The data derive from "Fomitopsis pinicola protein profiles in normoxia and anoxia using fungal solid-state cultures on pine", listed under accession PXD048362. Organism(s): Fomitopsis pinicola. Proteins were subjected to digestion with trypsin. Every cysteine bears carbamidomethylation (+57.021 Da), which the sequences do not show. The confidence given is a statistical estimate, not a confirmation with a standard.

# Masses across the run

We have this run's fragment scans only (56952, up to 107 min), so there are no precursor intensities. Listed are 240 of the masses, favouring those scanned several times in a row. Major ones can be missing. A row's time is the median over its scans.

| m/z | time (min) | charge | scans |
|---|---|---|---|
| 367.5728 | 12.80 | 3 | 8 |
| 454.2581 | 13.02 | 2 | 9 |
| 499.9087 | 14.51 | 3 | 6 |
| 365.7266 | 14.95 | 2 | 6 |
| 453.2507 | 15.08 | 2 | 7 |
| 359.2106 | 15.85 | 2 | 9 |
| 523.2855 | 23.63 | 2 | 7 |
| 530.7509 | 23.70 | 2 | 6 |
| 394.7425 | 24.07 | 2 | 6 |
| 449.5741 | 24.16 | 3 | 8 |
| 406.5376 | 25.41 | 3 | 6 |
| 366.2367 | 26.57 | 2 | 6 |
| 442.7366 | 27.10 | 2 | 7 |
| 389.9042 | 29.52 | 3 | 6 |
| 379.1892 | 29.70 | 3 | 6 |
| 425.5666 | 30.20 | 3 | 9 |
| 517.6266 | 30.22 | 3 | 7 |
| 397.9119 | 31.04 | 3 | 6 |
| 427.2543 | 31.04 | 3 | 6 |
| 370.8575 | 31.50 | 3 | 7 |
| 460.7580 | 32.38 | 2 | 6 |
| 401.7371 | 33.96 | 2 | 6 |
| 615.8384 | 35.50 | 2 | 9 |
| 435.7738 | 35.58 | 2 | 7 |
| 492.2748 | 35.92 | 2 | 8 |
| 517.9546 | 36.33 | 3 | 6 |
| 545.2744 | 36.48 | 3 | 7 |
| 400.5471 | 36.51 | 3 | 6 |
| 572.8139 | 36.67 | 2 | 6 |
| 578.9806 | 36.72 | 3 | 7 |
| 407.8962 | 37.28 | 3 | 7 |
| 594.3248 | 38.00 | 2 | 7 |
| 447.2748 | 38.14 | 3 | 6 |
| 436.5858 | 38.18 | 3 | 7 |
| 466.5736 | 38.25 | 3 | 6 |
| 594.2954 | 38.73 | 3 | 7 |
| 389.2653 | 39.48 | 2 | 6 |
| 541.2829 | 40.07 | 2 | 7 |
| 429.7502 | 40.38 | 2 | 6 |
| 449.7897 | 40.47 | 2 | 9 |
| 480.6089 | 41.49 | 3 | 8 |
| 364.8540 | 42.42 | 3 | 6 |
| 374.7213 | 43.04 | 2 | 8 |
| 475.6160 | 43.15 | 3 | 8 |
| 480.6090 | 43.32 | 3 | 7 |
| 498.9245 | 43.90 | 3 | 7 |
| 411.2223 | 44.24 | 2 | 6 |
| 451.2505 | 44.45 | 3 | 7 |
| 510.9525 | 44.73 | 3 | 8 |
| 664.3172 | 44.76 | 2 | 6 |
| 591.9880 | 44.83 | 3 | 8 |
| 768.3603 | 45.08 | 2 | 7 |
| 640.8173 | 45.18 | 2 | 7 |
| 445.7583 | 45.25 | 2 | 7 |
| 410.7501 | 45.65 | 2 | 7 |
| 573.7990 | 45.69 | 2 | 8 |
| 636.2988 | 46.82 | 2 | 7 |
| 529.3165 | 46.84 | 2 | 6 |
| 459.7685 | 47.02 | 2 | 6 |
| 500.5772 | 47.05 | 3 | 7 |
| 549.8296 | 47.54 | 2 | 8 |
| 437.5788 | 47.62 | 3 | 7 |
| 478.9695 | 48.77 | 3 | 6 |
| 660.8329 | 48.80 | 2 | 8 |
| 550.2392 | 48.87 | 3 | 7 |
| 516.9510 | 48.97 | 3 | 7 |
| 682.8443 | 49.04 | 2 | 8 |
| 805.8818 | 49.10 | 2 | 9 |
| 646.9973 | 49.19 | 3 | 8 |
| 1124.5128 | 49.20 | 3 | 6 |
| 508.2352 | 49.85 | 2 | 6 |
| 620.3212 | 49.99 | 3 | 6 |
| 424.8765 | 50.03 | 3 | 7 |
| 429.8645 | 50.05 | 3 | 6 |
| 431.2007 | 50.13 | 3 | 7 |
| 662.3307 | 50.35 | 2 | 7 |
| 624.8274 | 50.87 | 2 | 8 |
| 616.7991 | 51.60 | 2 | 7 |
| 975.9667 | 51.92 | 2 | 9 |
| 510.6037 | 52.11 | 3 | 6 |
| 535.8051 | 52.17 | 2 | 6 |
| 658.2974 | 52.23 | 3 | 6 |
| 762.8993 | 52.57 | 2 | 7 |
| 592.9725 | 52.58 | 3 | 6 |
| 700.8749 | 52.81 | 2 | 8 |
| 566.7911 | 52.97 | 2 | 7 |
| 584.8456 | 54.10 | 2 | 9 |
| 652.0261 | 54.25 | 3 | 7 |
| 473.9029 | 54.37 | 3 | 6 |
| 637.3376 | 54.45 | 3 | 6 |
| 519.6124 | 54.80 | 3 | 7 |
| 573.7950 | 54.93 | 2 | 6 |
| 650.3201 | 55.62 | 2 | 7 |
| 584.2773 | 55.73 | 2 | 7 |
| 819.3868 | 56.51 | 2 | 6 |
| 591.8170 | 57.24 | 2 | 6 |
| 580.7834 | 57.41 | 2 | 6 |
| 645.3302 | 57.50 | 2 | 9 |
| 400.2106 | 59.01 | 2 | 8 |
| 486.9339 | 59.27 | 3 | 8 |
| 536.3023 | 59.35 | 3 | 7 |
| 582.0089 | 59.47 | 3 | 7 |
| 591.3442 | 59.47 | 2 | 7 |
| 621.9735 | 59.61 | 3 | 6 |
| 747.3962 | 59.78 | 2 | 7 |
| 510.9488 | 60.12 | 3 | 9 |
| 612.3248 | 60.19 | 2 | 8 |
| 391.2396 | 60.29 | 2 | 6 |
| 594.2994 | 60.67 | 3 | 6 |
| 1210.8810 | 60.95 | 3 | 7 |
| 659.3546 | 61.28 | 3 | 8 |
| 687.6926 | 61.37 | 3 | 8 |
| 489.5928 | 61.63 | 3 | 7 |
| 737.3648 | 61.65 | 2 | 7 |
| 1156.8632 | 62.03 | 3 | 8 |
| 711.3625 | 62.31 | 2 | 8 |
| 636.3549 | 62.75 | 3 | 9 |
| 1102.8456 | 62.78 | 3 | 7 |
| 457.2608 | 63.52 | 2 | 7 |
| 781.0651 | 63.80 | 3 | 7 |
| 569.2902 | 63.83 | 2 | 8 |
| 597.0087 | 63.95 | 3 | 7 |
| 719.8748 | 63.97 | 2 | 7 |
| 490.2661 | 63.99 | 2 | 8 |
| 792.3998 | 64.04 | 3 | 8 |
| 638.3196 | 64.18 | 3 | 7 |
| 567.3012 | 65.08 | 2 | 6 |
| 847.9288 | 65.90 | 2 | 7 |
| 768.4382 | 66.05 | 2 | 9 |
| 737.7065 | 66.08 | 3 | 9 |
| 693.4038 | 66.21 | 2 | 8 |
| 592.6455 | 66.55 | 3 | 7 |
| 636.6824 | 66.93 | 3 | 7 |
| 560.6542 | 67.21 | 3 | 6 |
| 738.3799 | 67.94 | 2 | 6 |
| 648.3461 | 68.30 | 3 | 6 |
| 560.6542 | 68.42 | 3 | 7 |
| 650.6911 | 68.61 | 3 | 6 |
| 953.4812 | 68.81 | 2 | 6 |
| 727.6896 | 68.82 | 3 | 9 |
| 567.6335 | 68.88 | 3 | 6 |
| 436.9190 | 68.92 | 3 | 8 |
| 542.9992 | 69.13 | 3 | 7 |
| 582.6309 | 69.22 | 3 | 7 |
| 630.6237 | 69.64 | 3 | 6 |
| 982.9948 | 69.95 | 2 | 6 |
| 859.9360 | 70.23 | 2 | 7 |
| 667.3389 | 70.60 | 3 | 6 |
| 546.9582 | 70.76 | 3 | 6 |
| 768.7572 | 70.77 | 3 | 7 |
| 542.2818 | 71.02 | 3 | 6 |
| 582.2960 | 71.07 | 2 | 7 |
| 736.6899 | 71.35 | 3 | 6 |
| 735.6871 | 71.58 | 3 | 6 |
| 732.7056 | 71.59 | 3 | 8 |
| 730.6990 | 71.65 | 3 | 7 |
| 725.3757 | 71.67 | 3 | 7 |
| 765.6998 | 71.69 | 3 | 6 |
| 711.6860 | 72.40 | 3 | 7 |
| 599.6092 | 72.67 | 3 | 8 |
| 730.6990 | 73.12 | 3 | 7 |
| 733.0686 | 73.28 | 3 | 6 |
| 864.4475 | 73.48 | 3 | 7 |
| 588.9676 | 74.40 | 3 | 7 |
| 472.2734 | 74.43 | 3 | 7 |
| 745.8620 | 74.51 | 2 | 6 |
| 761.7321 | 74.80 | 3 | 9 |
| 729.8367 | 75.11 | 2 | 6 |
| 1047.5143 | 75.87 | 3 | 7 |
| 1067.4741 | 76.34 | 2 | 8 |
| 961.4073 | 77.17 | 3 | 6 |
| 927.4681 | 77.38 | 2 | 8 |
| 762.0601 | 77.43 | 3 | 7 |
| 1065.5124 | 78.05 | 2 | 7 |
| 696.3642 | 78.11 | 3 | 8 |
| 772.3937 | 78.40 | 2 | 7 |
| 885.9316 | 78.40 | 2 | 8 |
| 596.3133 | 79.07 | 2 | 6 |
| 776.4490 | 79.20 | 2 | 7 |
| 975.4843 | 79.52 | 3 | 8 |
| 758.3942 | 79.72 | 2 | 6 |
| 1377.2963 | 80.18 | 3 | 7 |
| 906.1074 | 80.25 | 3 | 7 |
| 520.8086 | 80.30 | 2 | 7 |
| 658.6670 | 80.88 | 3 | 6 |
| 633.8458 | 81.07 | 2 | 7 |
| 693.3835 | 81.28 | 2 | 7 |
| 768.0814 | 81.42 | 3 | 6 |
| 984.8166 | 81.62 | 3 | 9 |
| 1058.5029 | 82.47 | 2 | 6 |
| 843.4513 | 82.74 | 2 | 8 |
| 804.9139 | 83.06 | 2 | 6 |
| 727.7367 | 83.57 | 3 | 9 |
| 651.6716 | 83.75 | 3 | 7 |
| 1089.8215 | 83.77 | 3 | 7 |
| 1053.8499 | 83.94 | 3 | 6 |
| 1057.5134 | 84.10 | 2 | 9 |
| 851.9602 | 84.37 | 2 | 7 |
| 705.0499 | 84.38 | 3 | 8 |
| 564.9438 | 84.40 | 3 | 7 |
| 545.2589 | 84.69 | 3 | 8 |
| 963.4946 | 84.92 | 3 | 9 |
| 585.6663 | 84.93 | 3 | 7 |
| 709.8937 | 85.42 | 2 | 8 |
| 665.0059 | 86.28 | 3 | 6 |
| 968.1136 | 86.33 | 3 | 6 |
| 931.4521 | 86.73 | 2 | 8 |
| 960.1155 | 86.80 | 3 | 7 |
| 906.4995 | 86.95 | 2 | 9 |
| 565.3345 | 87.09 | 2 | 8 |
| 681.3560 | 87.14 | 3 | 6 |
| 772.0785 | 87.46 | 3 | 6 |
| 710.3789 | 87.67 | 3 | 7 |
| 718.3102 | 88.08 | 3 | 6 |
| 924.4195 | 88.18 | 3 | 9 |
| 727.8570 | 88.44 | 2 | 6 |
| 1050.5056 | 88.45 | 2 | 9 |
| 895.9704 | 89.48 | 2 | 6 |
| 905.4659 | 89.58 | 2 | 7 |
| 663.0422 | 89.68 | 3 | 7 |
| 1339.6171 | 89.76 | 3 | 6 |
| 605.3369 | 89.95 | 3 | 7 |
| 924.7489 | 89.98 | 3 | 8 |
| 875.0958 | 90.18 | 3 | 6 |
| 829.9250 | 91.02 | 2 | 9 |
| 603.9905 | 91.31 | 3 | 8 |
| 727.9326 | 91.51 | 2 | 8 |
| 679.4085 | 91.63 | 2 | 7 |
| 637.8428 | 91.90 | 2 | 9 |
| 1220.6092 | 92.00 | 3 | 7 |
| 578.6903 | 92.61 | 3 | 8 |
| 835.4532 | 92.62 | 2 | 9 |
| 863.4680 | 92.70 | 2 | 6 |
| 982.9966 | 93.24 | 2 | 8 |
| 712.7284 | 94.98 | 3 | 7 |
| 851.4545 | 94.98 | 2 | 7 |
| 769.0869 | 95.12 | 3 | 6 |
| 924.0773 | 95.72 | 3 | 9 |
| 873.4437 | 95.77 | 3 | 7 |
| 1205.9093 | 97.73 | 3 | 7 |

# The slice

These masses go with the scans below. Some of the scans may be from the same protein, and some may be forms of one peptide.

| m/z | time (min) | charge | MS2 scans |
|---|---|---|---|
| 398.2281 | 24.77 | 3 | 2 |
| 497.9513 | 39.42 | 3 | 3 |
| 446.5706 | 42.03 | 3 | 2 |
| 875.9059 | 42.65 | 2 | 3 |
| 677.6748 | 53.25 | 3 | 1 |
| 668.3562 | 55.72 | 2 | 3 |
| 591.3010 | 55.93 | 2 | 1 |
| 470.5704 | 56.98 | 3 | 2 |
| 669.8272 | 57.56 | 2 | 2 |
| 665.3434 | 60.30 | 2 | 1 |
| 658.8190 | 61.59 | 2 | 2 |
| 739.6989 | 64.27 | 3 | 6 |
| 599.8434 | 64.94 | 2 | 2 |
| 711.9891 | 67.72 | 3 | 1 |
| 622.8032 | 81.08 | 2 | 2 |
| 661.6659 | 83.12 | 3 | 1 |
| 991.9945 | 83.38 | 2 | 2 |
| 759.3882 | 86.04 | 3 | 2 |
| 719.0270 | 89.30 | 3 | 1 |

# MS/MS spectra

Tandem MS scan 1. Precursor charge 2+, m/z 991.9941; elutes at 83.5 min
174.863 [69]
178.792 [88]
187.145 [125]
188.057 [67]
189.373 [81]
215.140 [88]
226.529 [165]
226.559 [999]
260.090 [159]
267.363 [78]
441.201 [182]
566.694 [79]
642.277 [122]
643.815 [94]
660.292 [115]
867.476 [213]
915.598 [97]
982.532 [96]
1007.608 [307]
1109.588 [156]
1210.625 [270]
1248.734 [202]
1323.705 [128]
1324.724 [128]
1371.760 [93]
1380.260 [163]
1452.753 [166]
Fragment annotation: 867.48 = y7; 1109.59 = y9; 1210.63 = y10; 1323.71 = y11; 1452.75 = y12; 260.09 = b3; 660.29 = b7; 642.28 = b7-H2O
Peptide call: SGDLSAEITQNPYTIAFR [90%]

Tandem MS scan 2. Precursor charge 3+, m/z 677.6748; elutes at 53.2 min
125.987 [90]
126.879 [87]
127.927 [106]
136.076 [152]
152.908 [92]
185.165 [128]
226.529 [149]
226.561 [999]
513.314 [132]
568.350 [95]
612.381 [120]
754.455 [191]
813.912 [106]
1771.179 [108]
Fragment annotation: 513.31 = y4; 612.38 = y5; 754.46 = y7; 136.08 = Y immonium
Peptide call: SGMNVGRDEPAYAAVQLPR [60%]

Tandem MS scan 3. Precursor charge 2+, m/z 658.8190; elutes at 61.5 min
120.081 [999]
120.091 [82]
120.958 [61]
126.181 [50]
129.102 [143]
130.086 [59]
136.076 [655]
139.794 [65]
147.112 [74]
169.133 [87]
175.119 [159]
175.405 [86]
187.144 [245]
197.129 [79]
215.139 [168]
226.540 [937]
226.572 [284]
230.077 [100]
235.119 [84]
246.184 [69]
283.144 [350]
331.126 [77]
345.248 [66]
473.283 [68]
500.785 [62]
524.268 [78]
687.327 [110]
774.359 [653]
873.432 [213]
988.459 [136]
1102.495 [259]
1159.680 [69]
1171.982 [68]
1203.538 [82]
Fragment annotation: 175.12 = y1; 524.27 = y4; 687.33 = y5; 774.36 = y6; 873.43 = y7; 988.46 = y8; 1102.50 = y9; 1203.54 = y10; 215.14 = b2; 197.13 = b2-H2O; 187.14 = a2; 230.08 = internal-ND; 331.13 = internal-TND; 120.08 = F immonium; 136.08 = Y immonium
Peptide call: LTNDVSYMFAR [99%]

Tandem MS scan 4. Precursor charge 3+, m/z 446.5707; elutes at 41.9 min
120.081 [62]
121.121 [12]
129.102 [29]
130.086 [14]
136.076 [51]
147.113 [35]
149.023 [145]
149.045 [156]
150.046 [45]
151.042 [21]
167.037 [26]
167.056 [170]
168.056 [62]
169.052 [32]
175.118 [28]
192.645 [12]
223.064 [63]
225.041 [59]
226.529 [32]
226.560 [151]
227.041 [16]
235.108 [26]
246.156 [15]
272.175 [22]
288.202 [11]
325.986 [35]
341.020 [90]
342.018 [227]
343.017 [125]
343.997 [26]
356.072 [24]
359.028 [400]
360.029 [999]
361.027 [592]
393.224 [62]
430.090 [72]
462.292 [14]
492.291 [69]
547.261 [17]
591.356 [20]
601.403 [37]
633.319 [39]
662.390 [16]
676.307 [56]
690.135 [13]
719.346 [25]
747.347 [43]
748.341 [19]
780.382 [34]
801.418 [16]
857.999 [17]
Fragment annotation: 175.12 = y1; 246.16 = y2; 393.22 = y3; 492.29 = y4; 591.36 = y5; 662.39 = y6; 547.26 = b5; 676.31 = b6; 747.35 = b7; 719.35 = a7; 120.08 = F immonium
Peptide call: RFGEGEAVVFAR [90%]

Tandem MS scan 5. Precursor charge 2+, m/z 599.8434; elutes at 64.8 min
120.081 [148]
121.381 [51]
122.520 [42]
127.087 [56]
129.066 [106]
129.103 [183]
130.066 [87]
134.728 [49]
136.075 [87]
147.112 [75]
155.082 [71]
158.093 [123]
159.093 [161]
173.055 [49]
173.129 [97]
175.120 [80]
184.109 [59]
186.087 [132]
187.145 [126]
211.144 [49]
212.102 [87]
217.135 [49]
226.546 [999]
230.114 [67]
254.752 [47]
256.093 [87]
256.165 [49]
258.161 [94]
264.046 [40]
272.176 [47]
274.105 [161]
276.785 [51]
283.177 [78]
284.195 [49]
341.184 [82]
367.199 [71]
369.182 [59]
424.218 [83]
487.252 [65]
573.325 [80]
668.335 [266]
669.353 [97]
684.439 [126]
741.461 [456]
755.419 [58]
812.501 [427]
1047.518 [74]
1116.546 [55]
Fragment annotation: 175.12 = y1; 684.44 = y6; 741.46 = y7; 812.50 = y8; 173.06 = b2; 274.11 = b3; 158.09 = y1-NH3; 256.09 = b3-H2O; 369.18 = b4-H2O
Peptide call: GDTLAGPLLSVR [99%]

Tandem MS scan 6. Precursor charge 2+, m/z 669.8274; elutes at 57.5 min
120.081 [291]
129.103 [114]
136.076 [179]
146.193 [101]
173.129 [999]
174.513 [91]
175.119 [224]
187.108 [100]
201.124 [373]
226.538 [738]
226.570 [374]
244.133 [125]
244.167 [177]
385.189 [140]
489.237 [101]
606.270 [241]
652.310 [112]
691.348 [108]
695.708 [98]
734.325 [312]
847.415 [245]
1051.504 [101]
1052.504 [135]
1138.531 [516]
Fragment annotation: 175.12 = y1; 606.27 = y5; 734.33 = y6; 847.42 = y7; 1051.50 = y9; 1138.53 = y10; 201.12 = b2; 489.24 = y8-NH3²⁺; 173.13 = a2; 187.11 = internal-VS; 120.08 = F immonium
Peptide call: TVSGFLQGMQDR [99%]

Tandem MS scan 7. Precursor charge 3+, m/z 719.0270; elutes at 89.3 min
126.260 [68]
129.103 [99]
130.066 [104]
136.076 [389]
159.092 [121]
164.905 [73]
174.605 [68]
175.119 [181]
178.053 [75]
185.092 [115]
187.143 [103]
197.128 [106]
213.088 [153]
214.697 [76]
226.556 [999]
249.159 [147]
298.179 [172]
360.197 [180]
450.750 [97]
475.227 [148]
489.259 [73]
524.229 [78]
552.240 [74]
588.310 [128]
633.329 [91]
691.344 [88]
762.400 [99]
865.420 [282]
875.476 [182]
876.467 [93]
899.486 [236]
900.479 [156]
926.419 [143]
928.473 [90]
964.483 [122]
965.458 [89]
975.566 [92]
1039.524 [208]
Fragment annotation: 175.12 = y1; 360.20 = y3; 475.23 = y4; 588.31 = y5; 865.42 = y7; 964.48 = y8; 633.33 = b5; 249.16 = a2; 136.08 = Y immonium
Peptide call: YIQDIETQSLVNYLDGQR [90%]

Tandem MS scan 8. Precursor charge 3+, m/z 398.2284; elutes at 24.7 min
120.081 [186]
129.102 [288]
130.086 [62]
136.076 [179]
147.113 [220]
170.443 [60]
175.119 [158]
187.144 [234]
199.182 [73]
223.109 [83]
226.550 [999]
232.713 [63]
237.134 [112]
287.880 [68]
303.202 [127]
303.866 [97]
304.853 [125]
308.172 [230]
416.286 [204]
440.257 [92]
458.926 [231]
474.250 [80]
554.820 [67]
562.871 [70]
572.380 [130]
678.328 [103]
Fragment annotation: 147.11 = y1; 303.20 = y3; 416.29 = y4; 572.38 = y6; 237.13 = b2; 308.17 = b3; 678.33 = b7; 474.25 = b10²⁺; 129.10 = y1-H2O; 130.09 = y1-NH3
Peptide call: VHAPSEGVIGVK [99%]

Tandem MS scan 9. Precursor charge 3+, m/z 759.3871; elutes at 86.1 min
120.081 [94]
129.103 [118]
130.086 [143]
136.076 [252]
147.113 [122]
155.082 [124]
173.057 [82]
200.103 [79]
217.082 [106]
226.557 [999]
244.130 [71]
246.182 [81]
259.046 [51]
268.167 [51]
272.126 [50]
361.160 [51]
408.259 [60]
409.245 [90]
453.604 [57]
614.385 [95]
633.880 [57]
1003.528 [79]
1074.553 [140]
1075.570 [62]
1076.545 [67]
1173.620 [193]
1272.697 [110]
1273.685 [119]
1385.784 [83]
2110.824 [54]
Fragment annotation: 147.11 = y1; 614.39 = y5; 1003.53 = y8; 1074.55 = y9; 1173.62 = y10; 1272.70 = y11; 1385.78 = y12; 173.06 = b2; 272.13 = b3; 129.10 = y1-H2O; 130.09 = y1-NH3; 244.13 = a3; 120.08 = F immonium
Peptide call: DGVSEGQFAIVVAEEMPEIKK [90%]

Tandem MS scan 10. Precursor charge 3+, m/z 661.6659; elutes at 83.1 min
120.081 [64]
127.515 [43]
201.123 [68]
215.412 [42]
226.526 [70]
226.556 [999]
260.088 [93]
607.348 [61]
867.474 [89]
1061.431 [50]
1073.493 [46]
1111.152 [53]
Fragment annotation: 607.35 = y5; 867.47 = y7; 260.09 = b3; 120.08 = F immonium
Peptide call: SGDLSAEITQNPYTIAFR [60%]

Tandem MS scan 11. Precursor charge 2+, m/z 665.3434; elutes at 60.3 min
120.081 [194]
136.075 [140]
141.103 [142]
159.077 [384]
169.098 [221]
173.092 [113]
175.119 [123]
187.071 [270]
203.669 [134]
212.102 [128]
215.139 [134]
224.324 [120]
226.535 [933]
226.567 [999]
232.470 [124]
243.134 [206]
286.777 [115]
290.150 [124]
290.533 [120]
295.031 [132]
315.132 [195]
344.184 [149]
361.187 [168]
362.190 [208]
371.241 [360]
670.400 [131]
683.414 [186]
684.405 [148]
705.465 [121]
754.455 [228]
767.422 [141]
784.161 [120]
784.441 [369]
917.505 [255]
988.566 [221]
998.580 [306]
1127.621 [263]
Fragment annotation: 175.12 = y1; 683.41 = y6; 754.46 = y7; 917.51 = y8; 988.57 = y9; 136.08 = Y immonium
Peptide call: DEPAYAAVQLPR [90%]

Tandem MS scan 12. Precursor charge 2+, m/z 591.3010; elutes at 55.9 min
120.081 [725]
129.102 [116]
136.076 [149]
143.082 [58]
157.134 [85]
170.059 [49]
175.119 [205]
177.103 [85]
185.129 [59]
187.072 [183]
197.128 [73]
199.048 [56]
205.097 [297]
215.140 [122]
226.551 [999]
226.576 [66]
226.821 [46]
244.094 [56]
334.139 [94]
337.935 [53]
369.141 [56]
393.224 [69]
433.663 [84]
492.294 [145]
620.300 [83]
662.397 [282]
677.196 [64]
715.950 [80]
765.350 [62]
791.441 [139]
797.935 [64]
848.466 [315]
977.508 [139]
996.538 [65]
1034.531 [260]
Compared with scan 4, the neutral mass is about 156.10 Da lighter. Recurring here: that scan's y1, y3, y4 and y6.
Fragment annotation: 175.12 = y1; 393.22 = y3; 492.29 = y4; 662.40 = y6; 791.44 = y7; 848.47 = y8; 977.51 = y9; 1034.53 = y10; 205.10 = b2; 334.14 = b3; 177.10 = a2; 187.07 = internal-GE; 244.09 = internal-GEG; 120.08 = F immonium
Peptide call: FGEGEAVVFAR [99%]

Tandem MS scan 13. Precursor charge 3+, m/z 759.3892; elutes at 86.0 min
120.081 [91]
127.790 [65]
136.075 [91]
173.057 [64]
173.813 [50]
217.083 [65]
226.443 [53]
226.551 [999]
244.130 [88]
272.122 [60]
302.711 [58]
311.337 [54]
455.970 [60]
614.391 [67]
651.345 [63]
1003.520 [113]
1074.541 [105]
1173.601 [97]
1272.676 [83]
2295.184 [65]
Same precursor as scan 9 and at about the same time. Recurring here: that scan's b2, b3, y5, y8, y9, y10 and y11.
Fragment annotation: 614.39 = y5; 1003.52 = y8; 1074.54 = y9; 1173.60 = y10; 1272.68 = y11; 173.06 = b2; 272.12 = b3; 244.13 = a3; 120.08 = F immonium
Peptide call: DGVSEGQFAIVVAEEMPEIKK [90%]

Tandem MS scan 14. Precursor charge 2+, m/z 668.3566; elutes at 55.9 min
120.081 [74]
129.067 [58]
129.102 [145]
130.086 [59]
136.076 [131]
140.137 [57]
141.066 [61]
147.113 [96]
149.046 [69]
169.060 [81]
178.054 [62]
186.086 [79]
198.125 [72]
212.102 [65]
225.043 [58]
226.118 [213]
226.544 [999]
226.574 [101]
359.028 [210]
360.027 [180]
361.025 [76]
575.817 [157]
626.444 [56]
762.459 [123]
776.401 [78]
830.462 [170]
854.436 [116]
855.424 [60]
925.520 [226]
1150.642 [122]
Fragment annotation: 147.11 = y1; 762.46 = y7; 925.52 = y8; 1150.64 = y10; 575.82 = y10²⁺; 186.09 = b2; 129.10 = y1-H2O; 130.09 = y1-NH3; 169.06 = b2-NH3; 120.08 = F immonium; 136.08 = Y immonium
Peptide call: GQPQYFANVALK [90%]

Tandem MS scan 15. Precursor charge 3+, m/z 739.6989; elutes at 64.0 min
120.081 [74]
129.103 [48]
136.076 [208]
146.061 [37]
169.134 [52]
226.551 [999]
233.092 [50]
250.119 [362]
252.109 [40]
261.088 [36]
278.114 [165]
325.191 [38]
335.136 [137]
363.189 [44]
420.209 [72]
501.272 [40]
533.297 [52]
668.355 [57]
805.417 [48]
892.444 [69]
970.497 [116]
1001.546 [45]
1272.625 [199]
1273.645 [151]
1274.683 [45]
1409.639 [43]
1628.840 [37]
Fragment annotation: 363.19 = y3; 420.21 = y4; 533.30 = y5; 1272.63 = y12; 892.44 = y16²⁺; 970.50 = y18²⁺; 278.11 = b2; 335.14 = b3; 129.10 = y1-H2O; 261.09 = b2-NH3; 250.12 = a2; 252.11 = internal-NH; 120.08 = F immonium; 136.08 = Y immonium
Peptide call: NYGVFINHPGEVEVEIGSEK [90%]

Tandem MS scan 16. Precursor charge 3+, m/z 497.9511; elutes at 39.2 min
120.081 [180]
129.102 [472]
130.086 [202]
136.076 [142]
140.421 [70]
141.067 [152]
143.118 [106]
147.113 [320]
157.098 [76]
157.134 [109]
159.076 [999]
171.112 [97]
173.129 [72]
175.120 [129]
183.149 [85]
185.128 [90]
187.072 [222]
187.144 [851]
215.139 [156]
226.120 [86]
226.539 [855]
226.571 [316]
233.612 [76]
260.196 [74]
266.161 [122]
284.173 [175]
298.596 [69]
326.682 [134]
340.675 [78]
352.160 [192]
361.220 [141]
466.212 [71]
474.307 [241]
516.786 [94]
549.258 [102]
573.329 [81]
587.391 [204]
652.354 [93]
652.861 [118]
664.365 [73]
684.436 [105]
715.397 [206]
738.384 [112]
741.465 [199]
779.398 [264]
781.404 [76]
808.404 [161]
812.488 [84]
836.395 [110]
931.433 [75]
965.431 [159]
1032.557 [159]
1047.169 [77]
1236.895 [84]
Compared with scan 5, the neutral mass is about 293.16 Da heavier. The peaks in common include that scan's y1, y6, y7 and y8. Moved by the same mass: that scan's b2 to 466.21 (b4 here).
Fragment annotation: 175.12 = y1; 361.22 = y3; 474.31 = y4; 587.39 = y5; 684.44 = y6; 741.47 = y7; 812.49 = y8; 466.21 = b4; 233.61 = b4²⁺; 340.68 = b6²⁺; 808.40 = b8; 549.26 = b5-H2O
Peptide call: HRGDTLAGPLLSVR [99%]

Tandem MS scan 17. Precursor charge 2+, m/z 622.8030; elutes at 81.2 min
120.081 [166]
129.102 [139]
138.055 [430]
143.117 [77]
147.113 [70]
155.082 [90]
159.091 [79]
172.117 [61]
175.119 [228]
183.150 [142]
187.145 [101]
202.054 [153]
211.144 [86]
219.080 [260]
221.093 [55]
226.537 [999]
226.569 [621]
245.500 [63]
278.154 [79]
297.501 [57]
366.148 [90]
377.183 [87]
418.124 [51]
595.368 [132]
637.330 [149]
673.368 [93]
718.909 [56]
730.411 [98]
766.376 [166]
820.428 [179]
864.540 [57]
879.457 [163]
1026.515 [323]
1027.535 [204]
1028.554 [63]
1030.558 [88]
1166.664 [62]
Fragment annotation: 175.12 = y1; 377.18 = y3; 637.33 = y5; 766.38 = y6; 879.46 = y7; 1026.52 = y8; 219.08 = b2; 366.15 = b3; 155.08 = b2-CH4SO; 120.08 = F immonium
Peptide call: AM[Oxidation]FLEFLSDR [75%]; else AM[Oxidation]FIEFLSDR [25%]
Leucine and isoleucine cannot be told apart here.

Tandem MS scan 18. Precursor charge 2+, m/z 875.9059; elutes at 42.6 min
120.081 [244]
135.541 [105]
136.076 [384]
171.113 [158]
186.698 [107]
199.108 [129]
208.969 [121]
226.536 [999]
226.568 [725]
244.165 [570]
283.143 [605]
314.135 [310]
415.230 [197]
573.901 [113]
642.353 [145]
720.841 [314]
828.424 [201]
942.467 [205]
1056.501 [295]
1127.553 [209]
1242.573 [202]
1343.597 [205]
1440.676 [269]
Fragment annotation: 244.17 = y2; 415.23 = y4; 642.35 = y6; 828.42 = y8; 942.47 = y9; 1056.50 = y10; 1127.55 = y11; 1242.57 = y12; 1440.68 = y14; 720.84 = y14²⁺; 283.14 = a2; 171.11 = internal-LG; 199.11 = internal-PT; 314.14 = internal-PTD; 120.08 = F immonium; 136.08 = Y immonium
Peptide call: FYPTDANNADNLGNPK [99%]

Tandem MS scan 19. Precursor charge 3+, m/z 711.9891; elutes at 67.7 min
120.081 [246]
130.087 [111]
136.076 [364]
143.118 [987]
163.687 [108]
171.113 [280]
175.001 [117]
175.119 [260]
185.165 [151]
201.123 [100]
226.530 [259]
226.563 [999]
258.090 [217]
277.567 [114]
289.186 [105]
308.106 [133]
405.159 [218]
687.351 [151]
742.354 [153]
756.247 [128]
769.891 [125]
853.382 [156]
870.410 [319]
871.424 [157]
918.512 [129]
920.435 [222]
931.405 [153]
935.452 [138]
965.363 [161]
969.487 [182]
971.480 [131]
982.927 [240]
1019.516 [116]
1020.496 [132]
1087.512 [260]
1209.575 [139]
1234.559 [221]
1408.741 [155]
Fragment annotation: 175.12 = y1; 742.35 = y5; 870.41 = y6; 969.49 = y7; 965.36 = b8; 853.38 = y6-NH3; 120.08 = F immonium; 136.08 = Y immonium
Peptide call: FHTDDYGEVTVQQYFER [90%]

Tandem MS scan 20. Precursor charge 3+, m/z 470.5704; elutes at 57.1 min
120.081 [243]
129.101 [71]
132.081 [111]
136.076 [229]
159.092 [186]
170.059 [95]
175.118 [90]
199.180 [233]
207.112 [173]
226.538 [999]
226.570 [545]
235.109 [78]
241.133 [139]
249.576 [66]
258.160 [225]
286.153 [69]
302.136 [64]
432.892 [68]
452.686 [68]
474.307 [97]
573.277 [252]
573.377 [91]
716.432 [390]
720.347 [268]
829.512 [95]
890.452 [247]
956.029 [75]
Fragment annotation: 175.12 = y1; 573.28 = y5; 720.35 = y6; 890.45 = y8; 286.15 = b2; 235.11 = y4-NH3²⁺; 258.16 = a2; 120.08 = F immonium; 136.08 = Y immonium; 159.09 = W immonium
Peptide call: WVAYGLFSSHSR [90%]

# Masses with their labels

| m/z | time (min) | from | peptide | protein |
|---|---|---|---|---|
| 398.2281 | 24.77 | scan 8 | VHAPSEGVIGVK | alpha-D-xyloside xylohydrolase (S8G6T4) |
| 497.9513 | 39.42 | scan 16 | HRGDTLAGPLLSVR | alpha-D-xyloside xylohydrolase (S8G6T4) |
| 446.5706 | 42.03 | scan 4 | RFGEGEAVVFAR | alpha-D-xyloside xylohydrolase (S8G6T4) |
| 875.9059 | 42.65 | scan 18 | FYPTDANNADNLGNPK | Piwi domain-containing protein (S8DHV9) |
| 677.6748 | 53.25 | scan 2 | SGMNVGRDEPAYAAVQLPR (uncertain) | Piwi domain-containing protein (S8DHV9), if the peptide is right |
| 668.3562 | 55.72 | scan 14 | GQPQYFANVALK | Piwi domain-containing protein (S8DHV9) |
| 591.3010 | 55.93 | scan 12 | FGEGEAVVFAR | alpha-D-xyloside xylohydrolase (S8G6T4) |
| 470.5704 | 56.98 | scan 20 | WVAYGLFSSHSR | alpha-D-xyloside xylohydrolase (S8G6T4) |
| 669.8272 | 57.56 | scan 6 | TVSGFLQGMQDR | alpha-D-xyloside xylohydrolase (S8G6T4) |
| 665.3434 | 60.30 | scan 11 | DEPAYAAVQLPR | Piwi domain-containing protein (S8DHV9) |
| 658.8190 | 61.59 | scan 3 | LTNDVSYMFAR | Piwi domain-containing protein (S8DHV9) |
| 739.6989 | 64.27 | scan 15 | NYGVFINHPGEVEVEIGSEK | alpha-D-xyloside xylohydrolase (S8G6T4) |
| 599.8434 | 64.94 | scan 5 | GDTLAGPLLSVR | alpha-D-xyloside xylohydrolase (S8G6T4) |
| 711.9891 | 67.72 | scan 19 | FHTDDYGEVTVQQYFER | Piwi domain-containing protein (S8DHV9) |
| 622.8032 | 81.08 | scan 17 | AM[Oxidation]FLEFLSDR (I or L uncertain) | alpha-D-xyloside xylohydrolase (S8G6T4) |
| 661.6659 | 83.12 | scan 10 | SGDLSAEITQNPYTIAFR (uncertain) | alpha-D-xyloside xylohydrolase (S8G6T4), if the peptide is right |
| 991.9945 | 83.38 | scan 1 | SGDLSAEITQNPYTIAFR | alpha-D-xyloside xylohydrolase (S8G6T4) |
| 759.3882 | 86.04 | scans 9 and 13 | DGVSEGQFAIVVAEEMPEIKK | Piwi domain-containing protein (S8DHV9) |
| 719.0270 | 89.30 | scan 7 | YIQDIETQSLVNYLDGQR | Piwi domain-containing protein (S8DHV9) |

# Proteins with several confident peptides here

- Scans 1, 4, 5, 6, 8, 12, 15, 16, 17 and 20: 10 peptides of alpha-D-xyloside xylohydrolase (FOMPIDRAFT_41842, S8G6T4, Fomitopsis schrenkii). These scans cover residues 43-68, 106-123, 214-233, 294-305, 466-477, 536-547 and 599-608 of its 774 residues. Scan 10 may belong here too.
- Scans 3, 7, 9, 11, 13, 14, 18 and 19: 7 peptides of Piwi domain-containing protein (FOMPIDRAFT_1026619, S8DHV9, Fomitopsis schrenkii). These scans cover residues 247-264, 400-416, 595-606, 675-686, 790-810, 839-854 and 905-915 of its 986 residues. Scan 2 may belong here too.